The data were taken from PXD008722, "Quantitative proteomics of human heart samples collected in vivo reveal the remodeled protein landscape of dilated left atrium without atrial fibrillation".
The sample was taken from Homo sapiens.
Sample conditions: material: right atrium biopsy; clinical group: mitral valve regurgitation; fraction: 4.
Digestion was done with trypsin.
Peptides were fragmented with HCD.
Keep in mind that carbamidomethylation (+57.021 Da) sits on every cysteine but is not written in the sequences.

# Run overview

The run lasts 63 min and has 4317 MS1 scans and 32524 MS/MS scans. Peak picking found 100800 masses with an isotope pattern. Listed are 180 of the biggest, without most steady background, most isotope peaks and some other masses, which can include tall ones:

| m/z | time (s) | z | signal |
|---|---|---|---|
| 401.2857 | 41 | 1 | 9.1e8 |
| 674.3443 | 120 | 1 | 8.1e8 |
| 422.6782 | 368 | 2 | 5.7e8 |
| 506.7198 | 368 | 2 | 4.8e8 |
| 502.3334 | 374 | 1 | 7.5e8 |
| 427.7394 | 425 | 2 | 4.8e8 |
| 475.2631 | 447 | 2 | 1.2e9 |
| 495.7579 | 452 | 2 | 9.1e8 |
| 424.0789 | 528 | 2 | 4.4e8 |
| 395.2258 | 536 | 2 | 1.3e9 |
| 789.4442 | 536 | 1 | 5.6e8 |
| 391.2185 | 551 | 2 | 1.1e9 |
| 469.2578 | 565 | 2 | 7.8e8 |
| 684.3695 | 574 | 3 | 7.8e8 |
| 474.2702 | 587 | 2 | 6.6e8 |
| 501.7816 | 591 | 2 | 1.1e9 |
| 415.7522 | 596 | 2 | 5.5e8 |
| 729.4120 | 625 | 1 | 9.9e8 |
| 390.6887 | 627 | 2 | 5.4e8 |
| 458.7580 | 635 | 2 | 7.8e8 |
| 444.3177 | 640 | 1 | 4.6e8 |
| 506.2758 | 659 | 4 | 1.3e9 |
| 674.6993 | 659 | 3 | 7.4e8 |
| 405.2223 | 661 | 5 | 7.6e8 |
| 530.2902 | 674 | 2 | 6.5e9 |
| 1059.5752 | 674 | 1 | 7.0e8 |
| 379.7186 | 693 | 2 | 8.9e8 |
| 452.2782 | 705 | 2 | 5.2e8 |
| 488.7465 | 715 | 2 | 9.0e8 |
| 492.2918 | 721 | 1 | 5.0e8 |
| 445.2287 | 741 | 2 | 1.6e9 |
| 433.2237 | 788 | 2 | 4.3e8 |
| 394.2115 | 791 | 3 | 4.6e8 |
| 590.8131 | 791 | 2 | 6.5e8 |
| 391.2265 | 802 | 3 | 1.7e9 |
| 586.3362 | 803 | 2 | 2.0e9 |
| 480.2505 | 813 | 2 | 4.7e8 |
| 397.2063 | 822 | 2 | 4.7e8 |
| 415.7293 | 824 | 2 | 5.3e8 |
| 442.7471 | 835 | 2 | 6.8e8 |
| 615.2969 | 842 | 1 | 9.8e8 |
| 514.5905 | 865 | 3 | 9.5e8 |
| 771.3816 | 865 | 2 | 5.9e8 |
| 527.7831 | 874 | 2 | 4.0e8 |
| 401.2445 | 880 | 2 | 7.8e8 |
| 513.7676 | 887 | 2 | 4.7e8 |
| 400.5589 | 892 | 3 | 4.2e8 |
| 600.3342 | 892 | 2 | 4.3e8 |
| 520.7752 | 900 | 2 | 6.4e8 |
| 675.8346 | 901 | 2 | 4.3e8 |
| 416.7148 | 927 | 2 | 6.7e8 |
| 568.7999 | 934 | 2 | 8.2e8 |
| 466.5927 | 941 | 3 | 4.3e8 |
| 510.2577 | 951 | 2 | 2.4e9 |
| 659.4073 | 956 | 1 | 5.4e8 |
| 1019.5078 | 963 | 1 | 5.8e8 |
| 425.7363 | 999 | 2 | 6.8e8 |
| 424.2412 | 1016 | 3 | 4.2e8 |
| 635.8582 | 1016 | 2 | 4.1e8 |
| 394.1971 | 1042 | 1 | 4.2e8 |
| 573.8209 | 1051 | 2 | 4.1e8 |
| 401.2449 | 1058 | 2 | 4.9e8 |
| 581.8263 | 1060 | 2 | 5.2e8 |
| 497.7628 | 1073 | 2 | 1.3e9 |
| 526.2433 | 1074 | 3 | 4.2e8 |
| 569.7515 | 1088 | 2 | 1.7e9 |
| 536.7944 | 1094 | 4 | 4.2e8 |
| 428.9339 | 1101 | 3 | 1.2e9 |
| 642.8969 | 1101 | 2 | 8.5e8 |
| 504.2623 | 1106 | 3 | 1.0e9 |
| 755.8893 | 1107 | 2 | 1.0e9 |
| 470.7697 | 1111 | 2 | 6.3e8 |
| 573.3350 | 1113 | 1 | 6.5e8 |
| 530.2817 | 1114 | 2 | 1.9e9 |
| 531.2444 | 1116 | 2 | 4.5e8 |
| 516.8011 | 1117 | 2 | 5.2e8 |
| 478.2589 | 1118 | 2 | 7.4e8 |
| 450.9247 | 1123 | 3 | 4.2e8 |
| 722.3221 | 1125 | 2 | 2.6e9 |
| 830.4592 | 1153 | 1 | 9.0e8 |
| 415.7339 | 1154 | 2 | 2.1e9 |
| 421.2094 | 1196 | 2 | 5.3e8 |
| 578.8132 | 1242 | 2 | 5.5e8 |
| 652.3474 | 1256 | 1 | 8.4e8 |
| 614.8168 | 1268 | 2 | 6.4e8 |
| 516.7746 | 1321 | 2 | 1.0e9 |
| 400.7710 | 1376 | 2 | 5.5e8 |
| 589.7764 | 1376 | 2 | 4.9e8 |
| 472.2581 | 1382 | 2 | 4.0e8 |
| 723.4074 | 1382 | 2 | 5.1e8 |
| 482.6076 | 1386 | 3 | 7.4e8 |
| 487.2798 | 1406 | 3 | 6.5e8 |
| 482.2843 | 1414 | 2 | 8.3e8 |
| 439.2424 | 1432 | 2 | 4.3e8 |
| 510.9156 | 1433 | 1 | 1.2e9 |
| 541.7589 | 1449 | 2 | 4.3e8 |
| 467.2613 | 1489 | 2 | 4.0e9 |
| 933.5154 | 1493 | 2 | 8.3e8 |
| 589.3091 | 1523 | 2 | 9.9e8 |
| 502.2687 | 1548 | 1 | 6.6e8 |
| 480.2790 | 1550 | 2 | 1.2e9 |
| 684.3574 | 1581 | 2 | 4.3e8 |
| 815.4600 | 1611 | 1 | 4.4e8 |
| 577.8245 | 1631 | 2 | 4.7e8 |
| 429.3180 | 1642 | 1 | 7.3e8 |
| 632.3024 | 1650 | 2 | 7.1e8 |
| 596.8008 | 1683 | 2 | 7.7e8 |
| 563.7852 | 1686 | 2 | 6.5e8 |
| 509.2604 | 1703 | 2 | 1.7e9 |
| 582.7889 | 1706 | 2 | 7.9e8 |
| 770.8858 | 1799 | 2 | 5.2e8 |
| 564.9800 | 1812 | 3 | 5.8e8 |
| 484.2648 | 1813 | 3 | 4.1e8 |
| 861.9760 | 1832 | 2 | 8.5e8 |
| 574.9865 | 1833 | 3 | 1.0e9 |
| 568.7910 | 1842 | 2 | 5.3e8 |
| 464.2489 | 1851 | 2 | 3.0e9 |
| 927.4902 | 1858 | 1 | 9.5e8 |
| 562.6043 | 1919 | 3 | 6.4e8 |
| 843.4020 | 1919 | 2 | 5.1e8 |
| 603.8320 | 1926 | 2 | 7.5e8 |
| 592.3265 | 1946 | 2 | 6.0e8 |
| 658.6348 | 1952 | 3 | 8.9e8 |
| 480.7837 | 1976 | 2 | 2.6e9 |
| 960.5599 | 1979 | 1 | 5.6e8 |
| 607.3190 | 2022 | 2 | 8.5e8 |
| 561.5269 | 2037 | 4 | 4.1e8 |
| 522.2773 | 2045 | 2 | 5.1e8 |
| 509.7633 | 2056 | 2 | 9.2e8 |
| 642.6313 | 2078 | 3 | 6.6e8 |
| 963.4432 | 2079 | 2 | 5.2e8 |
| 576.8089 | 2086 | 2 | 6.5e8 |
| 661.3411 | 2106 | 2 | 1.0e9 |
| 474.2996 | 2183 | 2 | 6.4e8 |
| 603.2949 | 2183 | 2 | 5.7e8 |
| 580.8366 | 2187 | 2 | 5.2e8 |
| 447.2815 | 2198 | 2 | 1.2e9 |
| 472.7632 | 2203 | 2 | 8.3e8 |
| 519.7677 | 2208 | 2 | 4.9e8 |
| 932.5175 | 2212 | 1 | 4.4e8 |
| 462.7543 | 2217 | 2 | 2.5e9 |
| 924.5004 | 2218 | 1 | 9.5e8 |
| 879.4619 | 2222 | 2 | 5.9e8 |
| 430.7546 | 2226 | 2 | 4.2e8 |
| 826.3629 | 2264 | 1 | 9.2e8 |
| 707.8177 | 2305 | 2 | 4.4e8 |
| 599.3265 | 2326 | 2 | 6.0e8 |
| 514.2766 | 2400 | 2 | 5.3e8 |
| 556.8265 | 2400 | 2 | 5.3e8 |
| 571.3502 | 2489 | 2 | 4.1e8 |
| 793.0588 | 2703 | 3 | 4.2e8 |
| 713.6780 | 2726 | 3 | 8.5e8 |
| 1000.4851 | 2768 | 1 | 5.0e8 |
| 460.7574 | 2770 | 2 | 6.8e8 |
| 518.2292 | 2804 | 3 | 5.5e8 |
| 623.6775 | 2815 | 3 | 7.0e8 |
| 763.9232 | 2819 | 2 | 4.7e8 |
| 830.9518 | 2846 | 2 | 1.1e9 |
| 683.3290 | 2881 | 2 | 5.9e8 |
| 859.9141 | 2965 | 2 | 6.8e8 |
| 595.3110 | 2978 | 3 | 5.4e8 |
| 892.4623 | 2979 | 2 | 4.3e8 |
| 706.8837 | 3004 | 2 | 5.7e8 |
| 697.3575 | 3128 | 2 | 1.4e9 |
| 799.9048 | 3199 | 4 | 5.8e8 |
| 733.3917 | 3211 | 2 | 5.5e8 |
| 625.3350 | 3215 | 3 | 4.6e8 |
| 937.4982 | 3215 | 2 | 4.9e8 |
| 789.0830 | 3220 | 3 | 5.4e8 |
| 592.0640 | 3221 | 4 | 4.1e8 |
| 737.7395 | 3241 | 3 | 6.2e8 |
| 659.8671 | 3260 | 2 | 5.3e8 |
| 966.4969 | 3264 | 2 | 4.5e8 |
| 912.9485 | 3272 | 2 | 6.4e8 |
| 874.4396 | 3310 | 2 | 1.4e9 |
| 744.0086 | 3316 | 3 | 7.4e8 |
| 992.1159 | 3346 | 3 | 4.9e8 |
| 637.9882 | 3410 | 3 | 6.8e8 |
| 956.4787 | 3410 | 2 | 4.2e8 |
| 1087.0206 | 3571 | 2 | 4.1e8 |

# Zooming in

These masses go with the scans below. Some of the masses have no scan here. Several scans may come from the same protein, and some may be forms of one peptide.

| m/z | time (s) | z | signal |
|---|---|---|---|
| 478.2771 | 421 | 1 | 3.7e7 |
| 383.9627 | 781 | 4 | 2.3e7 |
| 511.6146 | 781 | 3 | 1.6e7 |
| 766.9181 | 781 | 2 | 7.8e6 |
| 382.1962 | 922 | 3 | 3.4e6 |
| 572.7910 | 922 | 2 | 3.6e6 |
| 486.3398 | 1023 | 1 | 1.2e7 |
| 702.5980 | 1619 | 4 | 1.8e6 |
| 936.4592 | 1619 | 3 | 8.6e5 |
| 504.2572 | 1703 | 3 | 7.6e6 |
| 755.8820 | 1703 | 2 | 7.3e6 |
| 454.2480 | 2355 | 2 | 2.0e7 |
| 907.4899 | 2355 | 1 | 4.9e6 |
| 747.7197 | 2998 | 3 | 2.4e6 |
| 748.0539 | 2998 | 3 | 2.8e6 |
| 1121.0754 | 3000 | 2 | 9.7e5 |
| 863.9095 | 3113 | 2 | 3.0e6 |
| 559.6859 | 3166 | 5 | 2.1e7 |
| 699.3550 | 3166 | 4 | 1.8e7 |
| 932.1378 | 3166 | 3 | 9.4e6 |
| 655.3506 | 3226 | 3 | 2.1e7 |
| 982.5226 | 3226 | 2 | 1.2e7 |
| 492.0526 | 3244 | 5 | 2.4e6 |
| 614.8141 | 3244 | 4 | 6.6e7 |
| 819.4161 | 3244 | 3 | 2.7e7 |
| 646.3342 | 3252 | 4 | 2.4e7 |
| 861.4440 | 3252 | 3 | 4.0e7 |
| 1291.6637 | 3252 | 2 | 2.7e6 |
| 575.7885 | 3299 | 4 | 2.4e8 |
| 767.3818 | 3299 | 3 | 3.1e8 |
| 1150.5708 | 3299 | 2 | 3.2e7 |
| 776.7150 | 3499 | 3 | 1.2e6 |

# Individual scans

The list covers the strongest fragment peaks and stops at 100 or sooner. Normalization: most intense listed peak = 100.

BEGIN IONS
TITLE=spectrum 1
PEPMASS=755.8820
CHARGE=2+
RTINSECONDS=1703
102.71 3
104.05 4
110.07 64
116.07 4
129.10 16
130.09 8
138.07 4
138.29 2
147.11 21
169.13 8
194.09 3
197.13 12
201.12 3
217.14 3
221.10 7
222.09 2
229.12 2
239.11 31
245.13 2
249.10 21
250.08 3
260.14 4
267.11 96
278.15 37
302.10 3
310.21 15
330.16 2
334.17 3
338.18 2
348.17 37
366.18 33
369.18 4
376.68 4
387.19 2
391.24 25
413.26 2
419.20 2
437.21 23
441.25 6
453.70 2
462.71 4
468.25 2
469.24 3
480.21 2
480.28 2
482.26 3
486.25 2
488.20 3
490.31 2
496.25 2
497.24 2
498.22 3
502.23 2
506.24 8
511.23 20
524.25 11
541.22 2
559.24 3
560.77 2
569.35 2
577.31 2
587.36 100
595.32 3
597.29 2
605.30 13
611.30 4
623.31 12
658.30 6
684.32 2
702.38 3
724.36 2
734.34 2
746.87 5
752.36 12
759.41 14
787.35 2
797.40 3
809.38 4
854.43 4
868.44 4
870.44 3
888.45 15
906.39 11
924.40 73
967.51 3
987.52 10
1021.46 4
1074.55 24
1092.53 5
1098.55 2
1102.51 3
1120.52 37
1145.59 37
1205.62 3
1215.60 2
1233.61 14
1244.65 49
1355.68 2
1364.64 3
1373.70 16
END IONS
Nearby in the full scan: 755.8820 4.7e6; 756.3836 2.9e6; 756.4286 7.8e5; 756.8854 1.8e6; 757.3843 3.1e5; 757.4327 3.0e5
Peak identities: y1 +K 147.11, y2 +M 278.15, y3 +I 391.24, y4 +V 490.31, y5 +P 587.36, y6 +D 702.38, y7 +G 759.41, y8 +E 888.45, y9 +V 987.52, y10 +S 1074.55, y11 +A 1145.59, y12 +V 1244.65, y13 +E 1373.70, b2 +HE 267.11, b3 +V 366.18, b4 +A 437.21, b5 +S 524.25, b6 +V 623.31, b7 +E 752.36, b7²⁺ 376.68, b8 +G 809.38, b9 +D 924.40, b9²⁺ 462.71, b10 +P 1021.46, b10²⁺ 511.23, b11 +V 1120.52, b11²⁺ 560.77, b12 +I 1233.61, b13 +M 1364.64, y1-H2O 129.10, y1-NH3 130.09, y2-H2O 260.14, y8-H2O 870.44, y13-H2O 1355.68, b2-H2O 249.10, b3-H2O 348.17, b4-H2O 419.20, b5-H2O 506.24, b6-H2O 605.30, b7-H2O 734.34, b9-H2O 906.39, b9-H2O²⁺ 453.70, b10-H2O²⁺ 502.23, b11-H2O 1102.51, b12-H2O 1215.60, a2 239.11, a3 338.18, a5 496.25, a6 595.32, a7 724.36, a11 1092.53, a12 1205.62, prec-H2O²⁺ 746.87, internal-PV-CO 169.13, internal-PV 197.13, internal-EV-CO 201.12, internal-IM-CO 217.14, internal-EV 229.12, internal-IM 245.13, internal-EGD 302.10, internal-PVI 310.21, internal-GDPV 369.18, internal-EVAS 387.19, internal-PVIM 441.25, immonium M 104.05, immonium H 110.07
Best hit: HEVASVEGDPVIMK
Match confidence: 99%
Protein: Nondiscriminating glutamyl-tRNA synthetase EARS2, mitochondrial (EARS2, Q5JPH6)

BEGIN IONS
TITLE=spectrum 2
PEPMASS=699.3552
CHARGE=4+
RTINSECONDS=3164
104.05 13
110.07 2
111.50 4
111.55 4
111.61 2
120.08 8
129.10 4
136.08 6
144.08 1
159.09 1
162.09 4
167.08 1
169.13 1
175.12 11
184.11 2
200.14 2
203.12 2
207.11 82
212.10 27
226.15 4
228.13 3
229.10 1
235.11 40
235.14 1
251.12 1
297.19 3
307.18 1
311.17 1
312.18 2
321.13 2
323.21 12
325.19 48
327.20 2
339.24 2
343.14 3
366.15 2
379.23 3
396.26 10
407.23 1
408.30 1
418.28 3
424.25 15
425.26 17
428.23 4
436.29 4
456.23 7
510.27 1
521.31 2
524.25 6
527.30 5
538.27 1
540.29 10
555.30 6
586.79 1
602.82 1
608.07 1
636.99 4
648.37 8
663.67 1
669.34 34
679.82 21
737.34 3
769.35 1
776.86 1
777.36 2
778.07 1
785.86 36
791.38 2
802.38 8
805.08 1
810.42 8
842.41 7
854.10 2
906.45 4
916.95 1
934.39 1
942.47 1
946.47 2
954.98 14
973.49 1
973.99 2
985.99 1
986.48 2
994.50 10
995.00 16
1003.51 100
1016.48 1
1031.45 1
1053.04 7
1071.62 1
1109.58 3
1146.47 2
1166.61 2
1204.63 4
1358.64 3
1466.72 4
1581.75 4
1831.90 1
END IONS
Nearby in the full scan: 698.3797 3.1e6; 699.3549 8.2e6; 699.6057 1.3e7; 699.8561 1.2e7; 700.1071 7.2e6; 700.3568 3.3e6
Peak identities: y1 +R 175.12, y2 +H 312.18, y3 +I 425.26, y4 +D 540.29, y6 +FD 802.38, y8 +VD 1016.48, y9²⁺ +R 586.79, y11 +GE 1358.64, y11²⁺ 679.82, y12²⁺ +D 737.34, y13²⁺ +P 785.86, y13³⁺ 524.25, y14²⁺ +I 842.41, y15²⁺ +K 906.45, y16²⁺ +P 954.98, y16³⁺ 636.99, y17²⁺ +P 1003.51, y17³⁺ 669.34, y18²⁺ +V 1053.04, y19²⁺ +L 1109.58, y20²⁺ +N 1166.61, y20³⁺ 778.07, y21³⁺ +P 810.42, y21⁴⁺ 608.07, y22³⁺ +M 854.10, b2 +SF 235.11, b3 +M 366.15, y13-H2O²⁺ 776.86, y13-NH3²⁺ 777.36, y16-NH3²⁺ 946.47, y17-H2O²⁺ 994.50, y17-NH3²⁺ 995.00, a2 207.11, internal-PN-CO 184.11, internal-NL-CO 200.14, internal-PN 212.10, internal-PK 226.15, internal-NL 228.13, internal-MP 229.10, internal-PPK 323.21, internal-PNL 325.19, internal-NLV 327.20, internal-PKI 339.24, internal-MPN 343.14, internal-PNLV 424.25, internal-PPKI 436.29, internal-MPNL 456.23, internal-PNLVP 521.31, internal-PPKIPD 648.37, immonium M 104.05, immonium H 110.07, immonium F 120.08
Best hit: SFMPNLVPPKIPDGERVDFDDIHR
Match confidence: 99%
Protein: Troponin T, cardiac muscle (TNNT2, P45379)

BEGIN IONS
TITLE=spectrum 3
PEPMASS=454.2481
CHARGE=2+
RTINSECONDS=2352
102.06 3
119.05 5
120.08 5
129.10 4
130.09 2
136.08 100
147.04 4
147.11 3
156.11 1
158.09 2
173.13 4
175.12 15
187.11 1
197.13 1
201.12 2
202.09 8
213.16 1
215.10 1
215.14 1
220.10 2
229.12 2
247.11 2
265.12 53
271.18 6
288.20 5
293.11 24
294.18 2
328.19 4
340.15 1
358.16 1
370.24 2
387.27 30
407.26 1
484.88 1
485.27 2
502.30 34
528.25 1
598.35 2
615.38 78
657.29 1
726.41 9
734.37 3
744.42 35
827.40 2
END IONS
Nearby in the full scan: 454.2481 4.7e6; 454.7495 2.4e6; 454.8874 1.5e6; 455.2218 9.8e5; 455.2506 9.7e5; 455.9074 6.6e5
Peak identities: y1 +R 175.12, y2 +L 288.20, y3 +V 387.27, y4 +N[Deamidated] 502.30, y5 +I 615.38, y6 +E 744.42, b2 +YE 293.11, y1-NH3 158.09, y2-NH3 271.18, y3-NH3 370.24, y4-NH3 485.27, y5-NH3 598.35, y6-H2O 726.41, a2 265.12, internal-N[Deamidated]V-CO 187.11, internal-IN[Deamidated]-CO 201.12, internal-VL 213.16, internal-N[Deamidated]V 215.10, internal-IN[Deamidated] 229.12, internal-IN[Deamidated]V 328.19, internal-EIN[Deamidated]-H2O 340.15, internal-EIN[Deamidated] 358.16, immonium E 102.06, immonium Y 136.08
Best hit: YEIN[Deamidated]VLR
Match confidence: 99%
Protein: Troponin T, cardiac muscle (TNNT2, P45379) (or a close relative)

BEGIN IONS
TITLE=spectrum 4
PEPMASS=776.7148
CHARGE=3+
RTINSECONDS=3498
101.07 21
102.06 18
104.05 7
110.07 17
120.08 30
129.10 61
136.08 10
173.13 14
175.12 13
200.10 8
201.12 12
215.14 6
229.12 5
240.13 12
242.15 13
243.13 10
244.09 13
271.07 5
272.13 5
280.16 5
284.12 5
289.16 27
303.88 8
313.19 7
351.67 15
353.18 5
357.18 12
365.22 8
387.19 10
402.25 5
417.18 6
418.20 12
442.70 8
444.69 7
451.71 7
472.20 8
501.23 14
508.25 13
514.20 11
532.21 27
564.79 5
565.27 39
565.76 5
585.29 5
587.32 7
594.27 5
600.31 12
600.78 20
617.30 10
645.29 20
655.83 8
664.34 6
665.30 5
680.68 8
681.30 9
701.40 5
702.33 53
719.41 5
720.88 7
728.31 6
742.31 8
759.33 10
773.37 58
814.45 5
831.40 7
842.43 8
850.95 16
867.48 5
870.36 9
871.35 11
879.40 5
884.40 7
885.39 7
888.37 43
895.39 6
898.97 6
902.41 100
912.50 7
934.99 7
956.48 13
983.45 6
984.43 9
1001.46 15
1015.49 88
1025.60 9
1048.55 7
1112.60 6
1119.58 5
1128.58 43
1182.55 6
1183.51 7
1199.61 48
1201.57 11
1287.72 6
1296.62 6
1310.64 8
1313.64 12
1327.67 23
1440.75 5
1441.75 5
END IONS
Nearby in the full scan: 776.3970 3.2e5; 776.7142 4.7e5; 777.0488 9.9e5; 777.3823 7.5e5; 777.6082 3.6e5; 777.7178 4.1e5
Peak identities: y1 +R 175.12, y2 +N 289.16, y3 +E 418.20, y4 +F 565.27, y5 +H 702.33, y5²⁺ 351.67, y6 +A 773.37, y6²⁺ 387.19, y7 +E 902.41, y7²⁺ 451.71, y8 +I 1015.49, y8²⁺ 508.25, y9 +L 1128.58, y9²⁺ 564.79, y10 +A 1199.61, y10²⁺ 600.31, y11 +Q 1327.67, y11²⁺ 664.34, y12 +L 1440.75, y12²⁺ 720.88, y14²⁺ +NE 842.43, y15²⁺ +L 898.97, y16²⁺ +D 956.48, y17³⁺ +K 680.68, b3 +[Formyl]-MEK 417.18, b4 +D 532.21, b5 +L 645.29, b6 +N 759.33, b7 +E 888.37, b7²⁺ 444.69, b8 +L 1001.46, b8²⁺ 501.23, b10²⁺ +QA 600.78, b11 +L 1313.64, y2-NH3 272.13, y7-H2O 884.40, y7-NH3 885.39, y7-H2O²⁺ 442.70, y11-NH3 1310.64, y11-NH3²⁺ 655.83, b2-H2O 271.07, b4-H2O 514.20, b6-NH3 742.31, b7-H2O 870.36, b7-NH3 871.35, b8-H2O 983.45, b8-NH3 984.43, b10-H2O 1182.55, b11-NH3 1296.62, a5 617.30, internal-QA 200.10, internal-DL-CO 201.12, internal-EL-CO 215.14, internal-DL 229.12, internal-LQ 242.15, internal-EL 243.13, internal-NE 244.09, internal-LQA 313.19, internal-LNE 357.18, internal-DLNE 472.20, immonium Q 101.07, immonium E 102.06, immonium M 104.05, immonium H 110.07, immonium F 120.08, y12 iso1 1441.75
Best hit: [Formyl]-MEKDLNELQALIEAHFENR
Match confidence: 75%
Protein: Troponin T, cardiac muscle (TNNT2, P45379), if the peptide is right

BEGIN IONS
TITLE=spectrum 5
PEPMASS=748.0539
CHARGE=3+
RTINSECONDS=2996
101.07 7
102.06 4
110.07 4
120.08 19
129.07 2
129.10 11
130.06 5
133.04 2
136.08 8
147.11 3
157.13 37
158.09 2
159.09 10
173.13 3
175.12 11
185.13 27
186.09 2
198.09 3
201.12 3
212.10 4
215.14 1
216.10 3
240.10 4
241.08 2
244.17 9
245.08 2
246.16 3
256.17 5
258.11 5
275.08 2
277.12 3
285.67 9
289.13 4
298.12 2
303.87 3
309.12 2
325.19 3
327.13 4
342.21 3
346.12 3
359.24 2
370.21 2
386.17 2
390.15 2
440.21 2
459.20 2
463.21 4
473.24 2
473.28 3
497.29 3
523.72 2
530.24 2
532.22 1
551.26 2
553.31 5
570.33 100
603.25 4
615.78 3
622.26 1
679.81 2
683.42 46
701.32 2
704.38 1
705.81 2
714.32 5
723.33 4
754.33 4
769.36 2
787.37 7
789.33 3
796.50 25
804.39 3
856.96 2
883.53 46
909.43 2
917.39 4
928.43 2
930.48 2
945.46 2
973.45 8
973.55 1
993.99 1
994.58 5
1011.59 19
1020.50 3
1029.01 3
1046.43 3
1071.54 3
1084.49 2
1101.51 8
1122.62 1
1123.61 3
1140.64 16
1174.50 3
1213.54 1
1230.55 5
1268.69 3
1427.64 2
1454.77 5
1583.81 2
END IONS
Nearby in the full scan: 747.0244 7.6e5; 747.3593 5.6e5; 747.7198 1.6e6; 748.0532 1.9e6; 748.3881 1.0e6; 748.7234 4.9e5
Peak identities: y1 +R 175.12, y2 +A 246.16, y3 +L 359.24, y4 +N 473.28, y5 +P 570.33, y5²⁺ 285.67, y6 +I 683.42, y6²⁺ 342.21, y7 +I 796.50, y8 +S 883.53, y9 +Q 1011.59, y10 +E 1140.64, y11 +Q 1268.69, y12 +W 1454.77, y13 +E 1583.81, y17²⁺ 1029.01, b2 +AL 185.13, b3 +A 256.17, b4 +N 370.21, b5 +C 530.24, b7 +KE 787.37, b8 +W 973.45, b9 +Q 1101.51, b9²⁺ 551.26, b10 +E 1230.55, b10²⁺ 615.78, b11²⁺ +Q 679.81, b12²⁺ +S 723.33, y1-NH3 158.09, y5-NH3 553.31, y9-H2O²⁺ 497.29, y10-H2O 1122.62, y10-NH3 1123.61, y17-NH3²⁺ 1020.50, b7-H2O 769.36, b9-NH3 1084.49, b10-NH3 1213.54, b12-H2O 1427.64, b12-H2O²⁺ 714.32, a2 157.13, a8 945.46, internal-SI-CO 173.13, internal-AN 186.09, internal-QS-H2O 198.09, internal-SI 201.12, internal-PN 212.10, internal-QS 216.10, internal-QE-H2O 240.10, internal-QE 258.11, internal-NC 275.08, internal-CK 289.13, internal-IPN 325.19, internal-ANC 346.12, internal-QEQ 386.17, internal-LANC 459.20, internal-NCKE 532.22, immonium Q 101.07, immonium E 102.06, immonium C(cam) 133.04, immonium W 159.09
Best hit: ALANCKEWQEQSIIPNLAR as its M+1 isotope
Match confidence: 99%
Protein: Protein NipSnap homolog 3B (NIPSNAP3B, Q9BS92)

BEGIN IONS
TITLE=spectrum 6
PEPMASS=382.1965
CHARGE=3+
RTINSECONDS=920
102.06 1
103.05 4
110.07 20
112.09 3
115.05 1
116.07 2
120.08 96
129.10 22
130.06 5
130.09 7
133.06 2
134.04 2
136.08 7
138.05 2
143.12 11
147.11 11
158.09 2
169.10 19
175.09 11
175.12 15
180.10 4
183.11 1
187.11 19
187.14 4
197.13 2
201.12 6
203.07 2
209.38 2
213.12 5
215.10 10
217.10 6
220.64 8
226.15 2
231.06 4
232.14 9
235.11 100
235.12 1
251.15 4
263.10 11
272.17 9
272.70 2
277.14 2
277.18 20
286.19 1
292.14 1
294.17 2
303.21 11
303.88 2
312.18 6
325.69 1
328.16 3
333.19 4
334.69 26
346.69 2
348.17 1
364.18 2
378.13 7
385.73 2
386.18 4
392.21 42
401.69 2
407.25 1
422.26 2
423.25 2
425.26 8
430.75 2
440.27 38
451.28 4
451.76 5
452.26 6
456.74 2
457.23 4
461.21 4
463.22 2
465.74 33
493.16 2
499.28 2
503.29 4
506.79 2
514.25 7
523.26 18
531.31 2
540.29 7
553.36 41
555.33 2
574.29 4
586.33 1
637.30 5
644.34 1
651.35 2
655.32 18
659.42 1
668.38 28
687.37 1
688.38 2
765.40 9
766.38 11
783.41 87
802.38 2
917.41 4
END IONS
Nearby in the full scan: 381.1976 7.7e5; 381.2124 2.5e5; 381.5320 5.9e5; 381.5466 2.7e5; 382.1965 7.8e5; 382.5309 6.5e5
Peak identities: y1 +K 147.11, y2 +R 303.21, y3 +H 440.27, y3²⁺ 220.64, y4 +I 553.36, y4²⁺ 277.18, y5 +D 668.38, y5²⁺ 334.69, y6 +D 783.41, y6²⁺ 392.21, y7²⁺ +F 465.74, y8²⁺ +D 523.26, b2 +VD 215.10, y1-H2O 129.10, y1-NH3 130.09, y2-NH3 286.19, y3-H2O 422.26, y3-NH3 423.25, y5-NH3 651.35, y5-H2O²⁺ 325.69, y6-H2O 765.40, y6-NH3 766.38, y7-H2O²⁺ 456.74, y8-H2O²⁺ 514.25, a2 187.11, internal-DD-CO 203.07, internal-DD 231.06, internal-DF-CO 235.11, internal-IH 251.15, internal-DF 263.10, internal-HR 294.17, internal-DFD 378.13, internal-IHR 407.25, internal-DFDD 493.16, immonium H 110.07, immonium R-NH3 112.09, immonium F 120.08
Best hit: VDFDDIHRK
Match confidence: 99%
Protein: Troponin T, cardiac muscle (TNNT2, P45379) (or a close relative)

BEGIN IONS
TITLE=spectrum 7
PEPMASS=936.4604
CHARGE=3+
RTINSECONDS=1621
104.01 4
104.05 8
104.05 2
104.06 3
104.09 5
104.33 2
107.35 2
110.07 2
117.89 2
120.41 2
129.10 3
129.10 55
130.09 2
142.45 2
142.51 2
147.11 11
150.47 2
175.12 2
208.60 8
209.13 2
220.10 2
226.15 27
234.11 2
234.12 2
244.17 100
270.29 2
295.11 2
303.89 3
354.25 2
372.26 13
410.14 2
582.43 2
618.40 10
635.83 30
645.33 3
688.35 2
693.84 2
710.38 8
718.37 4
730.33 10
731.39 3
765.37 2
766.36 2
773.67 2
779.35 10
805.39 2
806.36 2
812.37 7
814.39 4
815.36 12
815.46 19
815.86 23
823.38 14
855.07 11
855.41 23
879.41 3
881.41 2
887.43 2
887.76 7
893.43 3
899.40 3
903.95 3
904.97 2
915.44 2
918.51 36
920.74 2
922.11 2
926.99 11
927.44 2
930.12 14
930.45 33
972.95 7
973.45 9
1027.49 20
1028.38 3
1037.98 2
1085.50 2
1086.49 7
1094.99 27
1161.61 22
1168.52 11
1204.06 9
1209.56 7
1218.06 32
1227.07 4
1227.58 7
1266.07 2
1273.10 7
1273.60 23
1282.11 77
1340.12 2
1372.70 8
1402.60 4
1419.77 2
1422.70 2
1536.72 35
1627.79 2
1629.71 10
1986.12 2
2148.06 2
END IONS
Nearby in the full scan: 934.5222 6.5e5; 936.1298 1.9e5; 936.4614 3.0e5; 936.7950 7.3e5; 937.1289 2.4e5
Peak identities: y1 +K 147.11, y2 +P 244.17, y3 +K 372.26, y5 +FV 618.40, y10²⁺ 635.83, y13²⁺ +MED 823.38, b11 1161.61, b14 +MED 1536.72, b16²⁺ +HR 915.44, b17²⁺ +D 972.95, b19²⁺ +ED 1094.99, b20²⁺ +F 1168.52, b21²⁺ +V 1218.06, b22²⁺ +K 1282.11, y1-H2O 129.10, y1-NH3 130.09, y2-H2O 226.15, y3-H2O 354.25, b19-NH3²⁺ 1086.49, b21-NH3²⁺ 1209.56, b22-H2O²⁺ 1273.10, b22-NH3²⁺ 1273.60, prec-H2O³⁺ 930.12, prec-NH3³⁺ 930.45, immonium M 104.05, immonium H 110.07, b17²⁺ iso1 973.45
Best hit: RLAHGGQVNLDMEDHRDEDFVKPK as its M+1 isotope
Match confidence: 90%
Protein: NSFL1 cofactor p47 (NSFL1C, Q9UNZ2)

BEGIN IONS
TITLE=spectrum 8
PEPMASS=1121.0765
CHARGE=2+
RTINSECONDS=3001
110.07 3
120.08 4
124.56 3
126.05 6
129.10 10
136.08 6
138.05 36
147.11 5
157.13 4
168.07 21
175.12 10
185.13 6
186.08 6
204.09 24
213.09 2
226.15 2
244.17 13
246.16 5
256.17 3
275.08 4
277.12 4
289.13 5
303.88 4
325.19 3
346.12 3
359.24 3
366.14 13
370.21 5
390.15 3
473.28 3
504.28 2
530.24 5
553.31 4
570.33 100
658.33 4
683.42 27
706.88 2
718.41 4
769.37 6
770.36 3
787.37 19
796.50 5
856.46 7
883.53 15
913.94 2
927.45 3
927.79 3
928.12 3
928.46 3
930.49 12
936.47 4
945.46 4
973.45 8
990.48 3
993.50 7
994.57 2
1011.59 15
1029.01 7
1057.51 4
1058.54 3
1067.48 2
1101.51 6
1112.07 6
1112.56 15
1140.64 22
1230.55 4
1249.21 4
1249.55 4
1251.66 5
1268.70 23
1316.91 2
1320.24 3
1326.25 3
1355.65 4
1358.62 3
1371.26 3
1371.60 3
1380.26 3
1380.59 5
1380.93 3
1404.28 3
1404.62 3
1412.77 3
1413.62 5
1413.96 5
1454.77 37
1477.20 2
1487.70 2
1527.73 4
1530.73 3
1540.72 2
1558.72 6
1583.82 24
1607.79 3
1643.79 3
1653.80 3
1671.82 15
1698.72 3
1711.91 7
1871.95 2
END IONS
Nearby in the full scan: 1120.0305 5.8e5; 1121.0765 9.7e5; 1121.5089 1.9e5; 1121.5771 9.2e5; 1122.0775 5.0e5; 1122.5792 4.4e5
Peak identities: y1 +R 175.12, y2 +A 246.16, y3 +L 359.24, y4 +N 473.28, y5 +P 570.33, y6 +I 683.42, y7 +I 796.50, y8 +S 883.53, y9 +Q 1011.59, y10 +E 1140.64, y11 +Q 1268.70, y12 +W 1454.77, y13 +E 1583.82, y14 +K 1711.91, y14²⁺ 856.46, y15 +C 1871.95, y15²⁺ 936.47, y16²⁺ +N 993.50, y17²⁺ +A 1029.01, b2 +AL 185.13, b3 +A 256.17, b4 +N 370.21, b5 +C 530.24, b6 +K 658.33, b7 +E 787.37, b8 +W 973.45, b9 +Q 1101.51, b10 +E 1230.55, b11 +Q 1358.62, b13 +SI 1558.72, b14 +I 1671.82, y5-NH3 553.31, y9-NH3 994.57, y11-NH3 1251.66, b7-H2O 769.37, b7-NH3 770.36, b13-H2O 1540.72, b14-H2O 1653.80, a2 157.13, a8 945.46, a13 1530.73, prec-H2O²⁺ 1112.07, prec-NH3²⁺ 1112.56, internal-NC 275.08, internal-CK 289.13, internal-IPN 325.19, internal-ANC 346.12
Best hit: ALANCKEWQEQSIIPNLAR
Match confidence: 99%
Protein: Protein NipSnap homolog 3B (NIPSNAP3B, Q9BS92)

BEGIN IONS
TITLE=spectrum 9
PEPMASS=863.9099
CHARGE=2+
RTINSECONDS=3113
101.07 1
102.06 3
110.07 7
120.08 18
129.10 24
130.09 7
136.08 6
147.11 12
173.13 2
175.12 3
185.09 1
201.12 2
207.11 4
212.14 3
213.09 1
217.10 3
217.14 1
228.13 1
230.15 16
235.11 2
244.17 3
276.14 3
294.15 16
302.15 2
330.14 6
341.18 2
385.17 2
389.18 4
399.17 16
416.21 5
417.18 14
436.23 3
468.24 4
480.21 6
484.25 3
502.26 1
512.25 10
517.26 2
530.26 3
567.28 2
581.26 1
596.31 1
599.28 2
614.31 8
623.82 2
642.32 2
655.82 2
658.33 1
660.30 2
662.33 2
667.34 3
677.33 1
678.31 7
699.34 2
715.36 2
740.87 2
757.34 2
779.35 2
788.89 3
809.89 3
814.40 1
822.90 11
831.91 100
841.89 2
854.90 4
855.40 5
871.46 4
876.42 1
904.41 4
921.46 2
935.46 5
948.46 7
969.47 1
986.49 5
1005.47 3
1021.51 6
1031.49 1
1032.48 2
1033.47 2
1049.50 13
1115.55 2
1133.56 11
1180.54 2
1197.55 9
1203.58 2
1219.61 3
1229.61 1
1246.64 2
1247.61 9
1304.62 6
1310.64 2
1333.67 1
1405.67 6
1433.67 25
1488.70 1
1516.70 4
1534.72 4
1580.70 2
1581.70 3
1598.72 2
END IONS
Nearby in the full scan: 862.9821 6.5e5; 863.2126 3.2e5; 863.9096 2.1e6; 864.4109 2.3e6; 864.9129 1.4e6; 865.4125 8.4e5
Peak identities: -
Best hit: no confident match

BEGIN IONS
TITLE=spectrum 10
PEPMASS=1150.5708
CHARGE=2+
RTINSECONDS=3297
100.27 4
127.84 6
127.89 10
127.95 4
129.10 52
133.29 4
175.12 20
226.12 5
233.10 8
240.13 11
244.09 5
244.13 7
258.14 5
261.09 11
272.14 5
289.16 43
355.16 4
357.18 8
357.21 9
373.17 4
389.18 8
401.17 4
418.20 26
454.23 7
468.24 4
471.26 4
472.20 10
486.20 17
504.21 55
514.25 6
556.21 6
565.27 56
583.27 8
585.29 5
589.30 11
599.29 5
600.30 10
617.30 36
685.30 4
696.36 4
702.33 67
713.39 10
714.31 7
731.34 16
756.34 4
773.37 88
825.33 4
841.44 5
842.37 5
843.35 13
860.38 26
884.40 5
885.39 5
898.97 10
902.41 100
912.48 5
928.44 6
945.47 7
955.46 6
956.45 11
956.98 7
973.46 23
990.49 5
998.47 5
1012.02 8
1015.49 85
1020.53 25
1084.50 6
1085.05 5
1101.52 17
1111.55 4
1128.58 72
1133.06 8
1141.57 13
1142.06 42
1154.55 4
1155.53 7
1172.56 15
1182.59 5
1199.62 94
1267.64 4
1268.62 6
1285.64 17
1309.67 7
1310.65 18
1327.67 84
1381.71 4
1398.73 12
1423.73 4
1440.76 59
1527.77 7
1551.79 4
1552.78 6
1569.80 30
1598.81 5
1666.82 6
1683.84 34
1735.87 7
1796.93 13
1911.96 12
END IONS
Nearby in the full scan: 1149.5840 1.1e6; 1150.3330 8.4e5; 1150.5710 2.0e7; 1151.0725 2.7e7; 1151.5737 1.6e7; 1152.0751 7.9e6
Peak identities: y1 +R 175.12, y2 +N 289.16, y3 +E 418.20, y4 +F 565.27, y5 +H 702.33, y6 +A 773.37, y7 +E 902.41, y8 +I 1015.49, y9 +L 1128.58, y10 +A 1199.62, y11 +Q 1327.67, y12 +L 1440.76, y13 +E 1569.80, y14 +N 1683.84, y15 +L 1796.93, y15²⁺ 898.97, y16 +D 1911.96, y17²⁺ +K 1020.53, y18²⁺ +E 1085.05, b2 +ME 261.09, b3 +K 389.18, b4 +D 504.21, b5 +L 617.30, b6 +N 731.34, b7 +E 860.38, b8 +L 973.46, b9 +Q 1101.52, b10 +A 1172.56, b11 +L 1285.64, b12 +I 1398.73, b13 +E 1527.77, b14 +A 1598.81, b15 +H 1735.87, y2-NH3 272.14, y5-NH3 685.30, y6-NH3 756.34, y7-H2O 884.40, y7-NH3 885.39, y8-NH3 998.47, y9-NH3 1111.55, y10-NH3 1182.59, y11-H2O 1309.67, y11-NH3 1310.65, y12-NH3 1423.73, y13-H2O 1551.79, y13-NH3 1552.78, y14-NH3 1666.82, y17-NH3²⁺ 1012.02, b4-H2O 486.20, b5-H2O 599.29, b6-NH3 714.31, b7-H2O 842.37, b7-NH3 843.35, b8-H2O 955.46, b9-NH3 1084.50, b10-H2O 1154.55, b10-NH3 1155.53, b11-H2O 1267.64, b11-NH3 1268.62, b12-NH3 1381.71, a2 233.10, a5 589.30, a8 945.47, prec-H2O²⁺ 1141.57, prec-NH3²⁺ 1142.06, internal-EK-H2O 240.13, internal-NE 244.09, internal-KD 244.13, internal-EK 258.14, internal-EKD-H2O 355.16, internal-LNE 357.18, internal-KDL 357.21, internal-EKD 373.17, internal-KDLN 471.26, internal-DLNE 472.20
Best hit: MEKDLNELQALIEAHFENR
Match confidence: 99%
Protein: Troponin T, cardiac muscle (TNNT2, P45379)

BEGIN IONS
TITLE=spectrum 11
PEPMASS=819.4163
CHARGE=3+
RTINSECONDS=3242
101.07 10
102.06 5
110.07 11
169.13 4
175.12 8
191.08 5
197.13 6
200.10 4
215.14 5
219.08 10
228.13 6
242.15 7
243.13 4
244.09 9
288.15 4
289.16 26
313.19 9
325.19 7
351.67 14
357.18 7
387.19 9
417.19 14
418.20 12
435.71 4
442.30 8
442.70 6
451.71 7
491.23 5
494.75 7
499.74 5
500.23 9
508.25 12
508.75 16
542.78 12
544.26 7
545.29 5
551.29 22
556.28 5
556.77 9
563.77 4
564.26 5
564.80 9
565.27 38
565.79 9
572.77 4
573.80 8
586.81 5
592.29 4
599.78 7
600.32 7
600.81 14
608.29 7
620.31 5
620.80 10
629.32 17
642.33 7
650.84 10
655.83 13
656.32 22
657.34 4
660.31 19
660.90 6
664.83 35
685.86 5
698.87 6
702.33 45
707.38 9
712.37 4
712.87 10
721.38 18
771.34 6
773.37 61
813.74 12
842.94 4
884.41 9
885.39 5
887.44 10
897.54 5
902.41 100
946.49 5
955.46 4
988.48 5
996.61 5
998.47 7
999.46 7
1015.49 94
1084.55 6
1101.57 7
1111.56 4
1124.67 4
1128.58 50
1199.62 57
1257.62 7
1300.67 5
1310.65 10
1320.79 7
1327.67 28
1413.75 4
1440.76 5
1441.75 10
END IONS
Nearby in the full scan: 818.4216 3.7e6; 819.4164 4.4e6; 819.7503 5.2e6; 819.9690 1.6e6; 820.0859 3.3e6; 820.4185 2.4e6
Compared with scan 10, the neutral mass is about 156.10 Da heavier. Recurring here: scan 10's y5, y6, y7, y8, y9, y10, y11 and y12. Shifted by that mass: scan 10's b2 to 417.19 (b3 here), b3 to 545.29 (b4 here), b4 to 660.31 (b5 here), b6 to 887.44 (b7 here), b9 to 1257.62 (b10 here).
Peak identities: y1 +R 175.12, y2 +N 289.16, y3 +E 418.20, y4 +F 565.27, y5 +H 702.33, y5²⁺ 351.67, y6 +A 773.37, y6²⁺ 387.19, y7 +E 902.41, y7²⁺ 451.71, y8 +I 1015.49, y8²⁺ 508.25, y9 +L 1128.58, y9²⁺ 564.80, y10 +A 1199.62, y11 +Q 1327.67, y12 +L 1440.76, b2 +RM 288.15, b3 +E 417.19, b4 +K 545.29, b5 +D 660.31, b7 +LN 887.44, b8²⁺ +E 508.75, b10 +LQ 1257.62, b10²⁺ 629.32, b11²⁺ +A 664.83, b12 +L 1441.75, b12²⁺ 721.38, b16²⁺ 946.49, b18²⁺ +FE 1084.55, y7-H2O 884.41, y7-NH3 885.39, y7-H2O²⁺ 442.70, b7-NH3²⁺ 435.71, b8-H2O 998.47, b8-NH3 999.46, b8-H2O²⁺ 499.74, b8-NH3²⁺ 500.23, b9-H2O 1111.56, b9-H2O²⁺ 556.28, b9-NH3²⁺ 556.77, b10-H2O²⁺ 620.31, b10-NH3²⁺ 620.80, b11-H2O 1310.65, b11-H2O²⁺ 655.83, b11-NH3²⁺ 656.32, b12-H2O²⁺ 712.37, b12-NH3²⁺ 712.87, a12 1413.75, prec-NH3³⁺ 813.74, internal-QA 200.10, internal-EL-CO 215.14, internal-LN 228.13, internal-LQ 242.15, internal-EL 243.13, internal-NE 244.09, internal-LQA 313.19, internal-LNE 357.18, immonium Q 101.07, immonium E 102.06, immonium H 110.07
Best hit: RMEKDLNELQALIEAHFENR
Match confidence: 99%
Protein: Troponin T, cardiac muscle (TNNT2, P45379)

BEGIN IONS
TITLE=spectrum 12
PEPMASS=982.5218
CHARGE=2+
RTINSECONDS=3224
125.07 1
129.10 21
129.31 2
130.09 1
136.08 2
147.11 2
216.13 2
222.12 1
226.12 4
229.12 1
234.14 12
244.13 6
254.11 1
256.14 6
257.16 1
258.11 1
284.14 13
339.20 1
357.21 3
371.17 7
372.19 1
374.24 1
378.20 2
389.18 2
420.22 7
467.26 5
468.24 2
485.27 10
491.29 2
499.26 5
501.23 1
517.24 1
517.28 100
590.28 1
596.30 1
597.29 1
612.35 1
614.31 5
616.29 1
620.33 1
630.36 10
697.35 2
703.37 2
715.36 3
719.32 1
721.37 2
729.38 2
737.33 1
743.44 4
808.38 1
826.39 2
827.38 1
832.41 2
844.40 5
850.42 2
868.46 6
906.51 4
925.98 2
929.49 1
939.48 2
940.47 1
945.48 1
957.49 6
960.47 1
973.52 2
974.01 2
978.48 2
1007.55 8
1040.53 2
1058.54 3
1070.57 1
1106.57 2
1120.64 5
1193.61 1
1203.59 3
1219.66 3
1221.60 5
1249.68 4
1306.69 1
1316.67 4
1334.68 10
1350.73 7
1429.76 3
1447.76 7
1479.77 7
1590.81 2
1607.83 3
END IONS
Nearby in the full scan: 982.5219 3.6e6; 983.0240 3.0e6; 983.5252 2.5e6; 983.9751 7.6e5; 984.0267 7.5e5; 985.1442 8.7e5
Peak identities: y1 +K 147.11, y2 +S 234.14, y3 +W 420.22, y4 +P 517.28, y5 +I 630.36, y6 +L 743.44, y7 +Y 906.51, y8 +T 1007.55, y9 +I 1120.64, y10 +E 1249.68, y11 +T 1350.73, y12 +E 1479.77, y13 +Q 1607.83, y14²⁺ +K 868.46, y15²⁺ +D 925.98, b2 +ID 229.12, b3 +K 357.21, b4 +Q 485.27, b5 +E 614.31, b6 +T 715.36, b7 +E 844.40, b8 +I 957.49, b9 +T 1058.54, b10 +Y 1221.60, b11 +L 1334.68, b12 +I 1447.76, y1-H2O 129.10, y1-NH3 130.09, y2-H2O 216.13, y4-H2O 499.26, y5-H2O 612.35, y13-NH3 1590.81, b3-H2O 339.20, b4-H2O 467.26, b4-NH3 468.24, b5-H2O 596.30, b5-NH3 597.29, b6-H2O 697.35, b7-H2O 826.39, b7-NH3 827.38, b8-H2O 939.48, b8-NH3 940.47, b9-H2O 1040.53, b10-H2O 1203.59, b11-H2O 1316.67, b12-H2O 1429.76, a8 929.49, a10 1193.61, a11 1306.69, prec-H2O²⁺ 973.52, prec-NH3²⁺ 974.01, internal-DK 244.13, internal-PW-CO 256.14, internal-KQ 257.16, internal-QE 258.11, internal-PW 284.14, internal-PWS 371.17, internal-DKQ 372.19, internal-ITY 378.20, internal-ITYL 491.29, internal-DKQE 501.23, immonium Y 136.08
Best hit: IDKQETEITYLIPWSK
Match confidence: 99%
Protein: Protein NipSnap homolog 3B (NIPSNAP3B, Q9BS92)

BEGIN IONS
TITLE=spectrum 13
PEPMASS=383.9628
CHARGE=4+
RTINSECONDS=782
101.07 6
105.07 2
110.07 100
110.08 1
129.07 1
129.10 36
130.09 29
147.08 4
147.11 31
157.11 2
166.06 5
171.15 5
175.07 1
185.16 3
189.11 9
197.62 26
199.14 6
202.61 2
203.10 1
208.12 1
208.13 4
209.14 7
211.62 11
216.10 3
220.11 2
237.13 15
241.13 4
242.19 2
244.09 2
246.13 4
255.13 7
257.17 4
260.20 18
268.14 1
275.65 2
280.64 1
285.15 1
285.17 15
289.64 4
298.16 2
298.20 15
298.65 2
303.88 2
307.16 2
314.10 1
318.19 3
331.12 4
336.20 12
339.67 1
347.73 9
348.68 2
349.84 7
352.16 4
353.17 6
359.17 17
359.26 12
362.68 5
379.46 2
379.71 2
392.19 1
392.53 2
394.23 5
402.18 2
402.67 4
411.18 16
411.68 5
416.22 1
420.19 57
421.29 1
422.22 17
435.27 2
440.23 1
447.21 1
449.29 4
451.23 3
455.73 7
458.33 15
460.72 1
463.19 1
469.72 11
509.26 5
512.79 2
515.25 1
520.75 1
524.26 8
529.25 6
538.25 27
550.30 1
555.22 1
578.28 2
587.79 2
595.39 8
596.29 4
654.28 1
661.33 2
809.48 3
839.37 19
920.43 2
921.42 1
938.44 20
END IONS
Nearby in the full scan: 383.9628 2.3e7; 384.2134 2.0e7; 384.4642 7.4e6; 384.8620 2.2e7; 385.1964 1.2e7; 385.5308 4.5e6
Peak identities: y1 +K 147.11, y2 +L 260.20, y3 +V 359.26, y4 +V 458.33, y5 +H 595.39, y5²⁺ 298.20, y6²⁺ +V 347.73, y7 +D 809.48, y9²⁺ +SQ 512.79, b2 +RQ 285.17, b3 +H 422.22, b3²⁺ 211.62, b4 +S 509.26, b4²⁺ 255.13, b5 +S 596.29, b5²⁺ 298.65, b6²⁺ +Q 362.68, b7 +D 839.37, b7²⁺ 420.19, b8 +V 938.44, b8²⁺ 469.72, b9²⁺ +H 538.25, b9³⁺ 359.17, b10²⁺ +V 587.79, b10³⁺ 392.19, y1-H2O 129.10, y1-NH3 130.09, y2-H2O 242.19, b2-NH3 268.14, b3-H2O²⁺ 202.61, b3-NH3²⁺ 203.10, b4-H2O²⁺ 246.13, b5-H2O 578.28, b5-H2O²⁺ 289.64, b7-H2O²⁺ 411.18, b7-NH3²⁺ 411.68, b8-H2O 920.43, b8-NH3 921.42, b8-H2O²⁺ 460.72, b9-H2O²⁺ 529.25, a2 257.17, a3 394.23, prec-H2O⁴⁺ 379.46, prec-NH3⁴⁺ 379.71, internal-SS-CO 147.08, internal-VV-CO 171.15, internal-SS 175.07, internal-VV 199.14, internal-VH-CO 209.14, internal-SQ 216.10, internal-VH 237.13, internal-QD 244.09, internal-SQD 331.12, internal-VHV 336.20, internal-DVH 352.16, internal-VHVV 435.27, internal-HVVL 449.29, internal-DVHV 451.23, immonium Q 101.07, immonium H 110.07, b10³⁺ iso1 392.53
Best hit: RQHSSQDVHVVLK
Match confidence: 99%
Protein: NSFL1 cofactor p47 (NSFL1C, Q9UNZ2)

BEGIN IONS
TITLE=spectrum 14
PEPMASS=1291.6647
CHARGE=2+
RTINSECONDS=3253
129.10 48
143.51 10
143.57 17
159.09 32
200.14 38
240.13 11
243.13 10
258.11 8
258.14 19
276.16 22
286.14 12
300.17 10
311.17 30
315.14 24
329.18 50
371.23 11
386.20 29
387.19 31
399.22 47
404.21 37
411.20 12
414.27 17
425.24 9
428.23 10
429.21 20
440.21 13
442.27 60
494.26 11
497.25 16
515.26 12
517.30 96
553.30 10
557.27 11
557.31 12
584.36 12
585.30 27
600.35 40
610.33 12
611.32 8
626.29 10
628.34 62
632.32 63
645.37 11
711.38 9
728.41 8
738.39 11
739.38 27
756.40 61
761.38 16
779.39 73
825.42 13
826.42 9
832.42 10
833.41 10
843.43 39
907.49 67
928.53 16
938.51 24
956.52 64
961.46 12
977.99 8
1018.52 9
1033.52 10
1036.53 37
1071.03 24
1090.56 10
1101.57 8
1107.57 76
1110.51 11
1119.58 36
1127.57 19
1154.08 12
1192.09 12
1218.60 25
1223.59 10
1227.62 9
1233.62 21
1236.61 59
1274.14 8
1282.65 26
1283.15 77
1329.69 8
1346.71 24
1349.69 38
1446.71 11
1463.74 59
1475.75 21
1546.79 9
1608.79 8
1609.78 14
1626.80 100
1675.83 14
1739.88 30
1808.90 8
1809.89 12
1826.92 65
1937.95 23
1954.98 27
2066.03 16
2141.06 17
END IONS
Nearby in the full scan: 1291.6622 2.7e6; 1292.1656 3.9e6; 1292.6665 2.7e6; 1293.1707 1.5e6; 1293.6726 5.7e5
Peak identities: y2 +EK 276.16, y3 +Q 404.21, y4 +L 517.30, y5 +D 632.32, y6 +F 779.39, y7 +K 907.49, y8 +E 1036.53, y9 +A 1107.57, y10 +E 1236.61, y11 +L 1349.69, y12 +N 1463.74, y13 +Y 1626.80, y14 +I 1739.88, y15 +S 1826.92, y16 +Q 1954.98, y16²⁺ 977.99, y17 +W 2141.06, y17²⁺ 1071.03, y18²⁺ +L 1127.57, y19²⁺ +E 1192.09, b2 +AK 200.14, b3 +E 329.18, b4 +L 442.27, b5 +W 628.34, b6 +Q 756.40, b7 +S 843.43, b8 +I 956.52, b9 +Y 1119.58, b10 +N 1233.62, b11 +L 1346.71, b12 +E 1475.75, b13 +A 1546.79, b14 +E 1675.83, b17 +KFD 2066.03, b17²⁺ 1033.52, b19²⁺ +LQ 1154.08, b20²⁺ +E 1218.60, y1-H2O 129.10, y2-H2O 258.14, y3-H2O 386.20, y3-NH3 387.19, y6-H2O 761.38, y8-H2O 1018.52, y12-NH3 1446.71, y13-H2O 1608.79, y13-NH3 1609.78, y15-H2O 1808.90, y15-NH3 1809.89, y16-NH3 1937.95, b3-H2O 311.17, b4-NH3 425.24, b5-H2O 610.33, b5-NH3 611.32, b6-NH3 739.38, b7-H2O 825.42, b7-NH3 826.42, b8-H2O 938.51, b9-H2O 1101.57, b11-NH3 1329.69, a4 414.27, a5 600.35, a6 728.41, a8 928.53, prec-H2O²⁺ 1282.65, prec-NH3²⁺ 1283.15, internal-EL 243.13, internal-QE 258.11, internal-LW 300.17, internal-WQ 315.14, internal-KEL 371.23, internal-ELW-H2O 411.20, internal-LWQ 428.23, internal-ELW 429.21, internal-LWQS 515.26, internal-ELWQ 557.27, internal-KELW 557.31, immonium W 159.09
Best hit: AKELWQSIYNLEAEKFDLQEK
Match confidence: 98%
Protein: Troponin T, cardiac muscle (TNNT2, P45379)

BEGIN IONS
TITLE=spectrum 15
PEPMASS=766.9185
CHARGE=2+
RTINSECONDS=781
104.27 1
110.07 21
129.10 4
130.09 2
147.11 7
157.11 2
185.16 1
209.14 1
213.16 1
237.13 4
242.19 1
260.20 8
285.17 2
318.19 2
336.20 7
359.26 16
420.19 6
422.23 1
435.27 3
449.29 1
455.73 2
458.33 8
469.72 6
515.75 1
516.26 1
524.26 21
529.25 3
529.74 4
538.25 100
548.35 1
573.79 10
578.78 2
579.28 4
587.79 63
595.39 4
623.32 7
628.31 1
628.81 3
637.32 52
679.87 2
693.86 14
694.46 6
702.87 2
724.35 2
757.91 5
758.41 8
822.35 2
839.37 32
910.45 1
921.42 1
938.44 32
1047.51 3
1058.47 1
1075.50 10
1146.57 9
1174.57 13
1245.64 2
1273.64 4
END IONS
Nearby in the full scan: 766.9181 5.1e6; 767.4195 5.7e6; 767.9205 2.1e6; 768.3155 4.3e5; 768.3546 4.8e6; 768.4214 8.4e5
Same neutral mass as scan 13, at another charge and at about the same time. The peaks in common include that scan's b8²⁺, b9²⁺, b10²⁺, y1, y2, y3, y4 and y5.
Peak identities: y1 +K 147.11, y2 +L 260.20, y3 +V 359.26, y4 +V 458.33, y5 +H 595.39, y6 +V 694.46, b2 +RQ 285.17, b3 +H 422.23, b6 +SSQ 724.35, b7 +D 839.37, b7²⁺ 420.19, b8 +V 938.44, b8²⁺ 469.72, b9 +H 1075.50, b9²⁺ 538.25, b10 +V 1174.57, b10²⁺ 587.79, b11 +V 1273.64, b11²⁺ 637.32, b12²⁺ +L 693.86, y1-H2O 129.10, y1-NH3 130.09, y2-H2O 242.19, y12-H2O²⁺ 679.87, b7-NH3 822.35, b8-NH3 921.42, b9-NH3 1058.47, b9-H2O²⁺ 529.25, b9-NH3²⁺ 529.74, b10-H2O²⁺ 578.78, b10-NH3²⁺ 579.28, b11-H2O²⁺ 628.31, b11-NH3²⁺ 628.81, a9 1047.51, a10 1146.57, a11 1245.64, prec-H2O²⁺ 757.91, prec-NH3²⁺ 758.41, internal-VL-CO 185.16, internal-VH-CO 209.14, internal-VL 213.16, internal-VH 237.13, internal-VHV 336.20, internal-VHVV 435.27, internal-HVVL 449.29, immonium H 110.07
Best hit: RQHSSQDVHVVLK
Match confidence: 99%
Protein: NSFL1 cofactor p47 (NSFL1C, Q9UNZ2)

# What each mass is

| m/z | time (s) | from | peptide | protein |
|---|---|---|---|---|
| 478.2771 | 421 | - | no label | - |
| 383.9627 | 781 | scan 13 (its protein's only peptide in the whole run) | RQHSSQDVHVVLK | NSFL1C (rests on one peptide) |
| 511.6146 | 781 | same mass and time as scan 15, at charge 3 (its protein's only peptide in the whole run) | RQHSSQDVHVVLK | NSFL1C (rests on one peptide) |
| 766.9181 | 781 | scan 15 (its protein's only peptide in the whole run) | RQHSSQDVHVVLK | NSFL1C (rests on one peptide) |
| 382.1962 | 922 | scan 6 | VDFDDIHRK | TNNT2 (or a close relative) |
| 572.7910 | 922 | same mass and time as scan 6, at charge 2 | VDFDDIHRK | TNNT2 (or a close relative) |
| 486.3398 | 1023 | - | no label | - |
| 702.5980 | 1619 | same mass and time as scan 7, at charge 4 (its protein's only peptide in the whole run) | RLAHGGQVNLDMEDHRDEDFVKPK as its M+1 isotope | NSFL1C (rests on one peptide) |
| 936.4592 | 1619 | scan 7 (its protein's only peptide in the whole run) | RLAHGGQVNLDMEDHRDEDFVKPK as its M+1 isotope | NSFL1C (rests on one peptide) |
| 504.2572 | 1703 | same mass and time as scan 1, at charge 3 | HEVASVEGDPVIMK | EARS2 |
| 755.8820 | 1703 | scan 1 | HEVASVEGDPVIMK | EARS2 |
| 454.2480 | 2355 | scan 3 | YEIN[Deamidated]VLR | TNNT2 (or a close relative) |
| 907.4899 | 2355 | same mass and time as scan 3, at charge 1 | YEIN[Deamidated]VLR | TNNT2 (or a close relative) |
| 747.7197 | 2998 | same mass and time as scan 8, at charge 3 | ALANCKEWQEQSIIPNLAR | NIPSNAP3B |
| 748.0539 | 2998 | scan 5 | ALANCKEWQEQSIIPNLAR as its M+1 isotope | NIPSNAP3B |
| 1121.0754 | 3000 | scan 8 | ALANCKEWQEQSIIPNLAR | NIPSNAP3B |
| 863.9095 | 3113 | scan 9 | no label | - |
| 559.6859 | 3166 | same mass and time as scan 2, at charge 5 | SFMPNLVPPKIPDGERVDFDDIHR | TNNT2 |
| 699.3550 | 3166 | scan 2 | SFMPNLVPPKIPDGERVDFDDIHR | TNNT2 |
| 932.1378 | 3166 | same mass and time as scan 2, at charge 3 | SFMPNLVPPKIPDGERVDFDDIHR | TNNT2 |
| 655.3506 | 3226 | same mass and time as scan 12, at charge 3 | IDKQETEITYLIPWSK | NIPSNAP3B |
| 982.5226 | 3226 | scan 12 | IDKQETEITYLIPWSK | NIPSNAP3B |
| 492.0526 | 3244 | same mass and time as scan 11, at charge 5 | RMEKDLNELQALIEAHFENR | TNNT2 |
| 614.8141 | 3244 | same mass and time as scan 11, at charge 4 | RMEKDLNELQALIEAHFENR | TNNT2 |
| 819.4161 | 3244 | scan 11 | RMEKDLNELQALIEAHFENR | TNNT2 |
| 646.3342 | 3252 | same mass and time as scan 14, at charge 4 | AKELWQSIYNLEAEKFDLQEK | TNNT2 |
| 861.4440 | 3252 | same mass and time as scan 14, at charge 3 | AKELWQSIYNLEAEKFDLQEK | TNNT2 |
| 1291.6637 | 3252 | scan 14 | AKELWQSIYNLEAEKFDLQEK | TNNT2 |
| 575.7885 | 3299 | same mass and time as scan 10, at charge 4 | MEKDLNELQALIEAHFENR | TNNT2 |
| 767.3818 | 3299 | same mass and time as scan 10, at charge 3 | MEKDLNELQALIEAHFENR | TNNT2 |
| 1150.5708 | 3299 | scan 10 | MEKDLNELQALIEAHFENR | TNNT2 |
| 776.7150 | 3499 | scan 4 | [Formyl]-MEKDLNELQALIEAHFENR (uncertain) | TNNT2, if the peptide is right |

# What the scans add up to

- Scans 2, 3, 6, 10, 11 and 14: 6 peptides of Troponin T, cardiac muscle (TNNT2, P45379). These scans cover residues 79-123, 243-263 and 269-275 of its 298 residues. 2 of the peptides could also come from a close relative. Scan 4 may belong here too.
- Scans 5, 8 and 12: 2 peptides of Protein NipSnap homolog 3B (NIPSNAP3B, Q9BS92). These scans cover residues 102-136 of its 247 residues.
- Scans 7, 13 and 15: 2 peptides of NSFL1 cofactor p47 (NSFL1C, Q9UNZ2). These scans cover residues 173-185 and 224-247 of its 370 residues.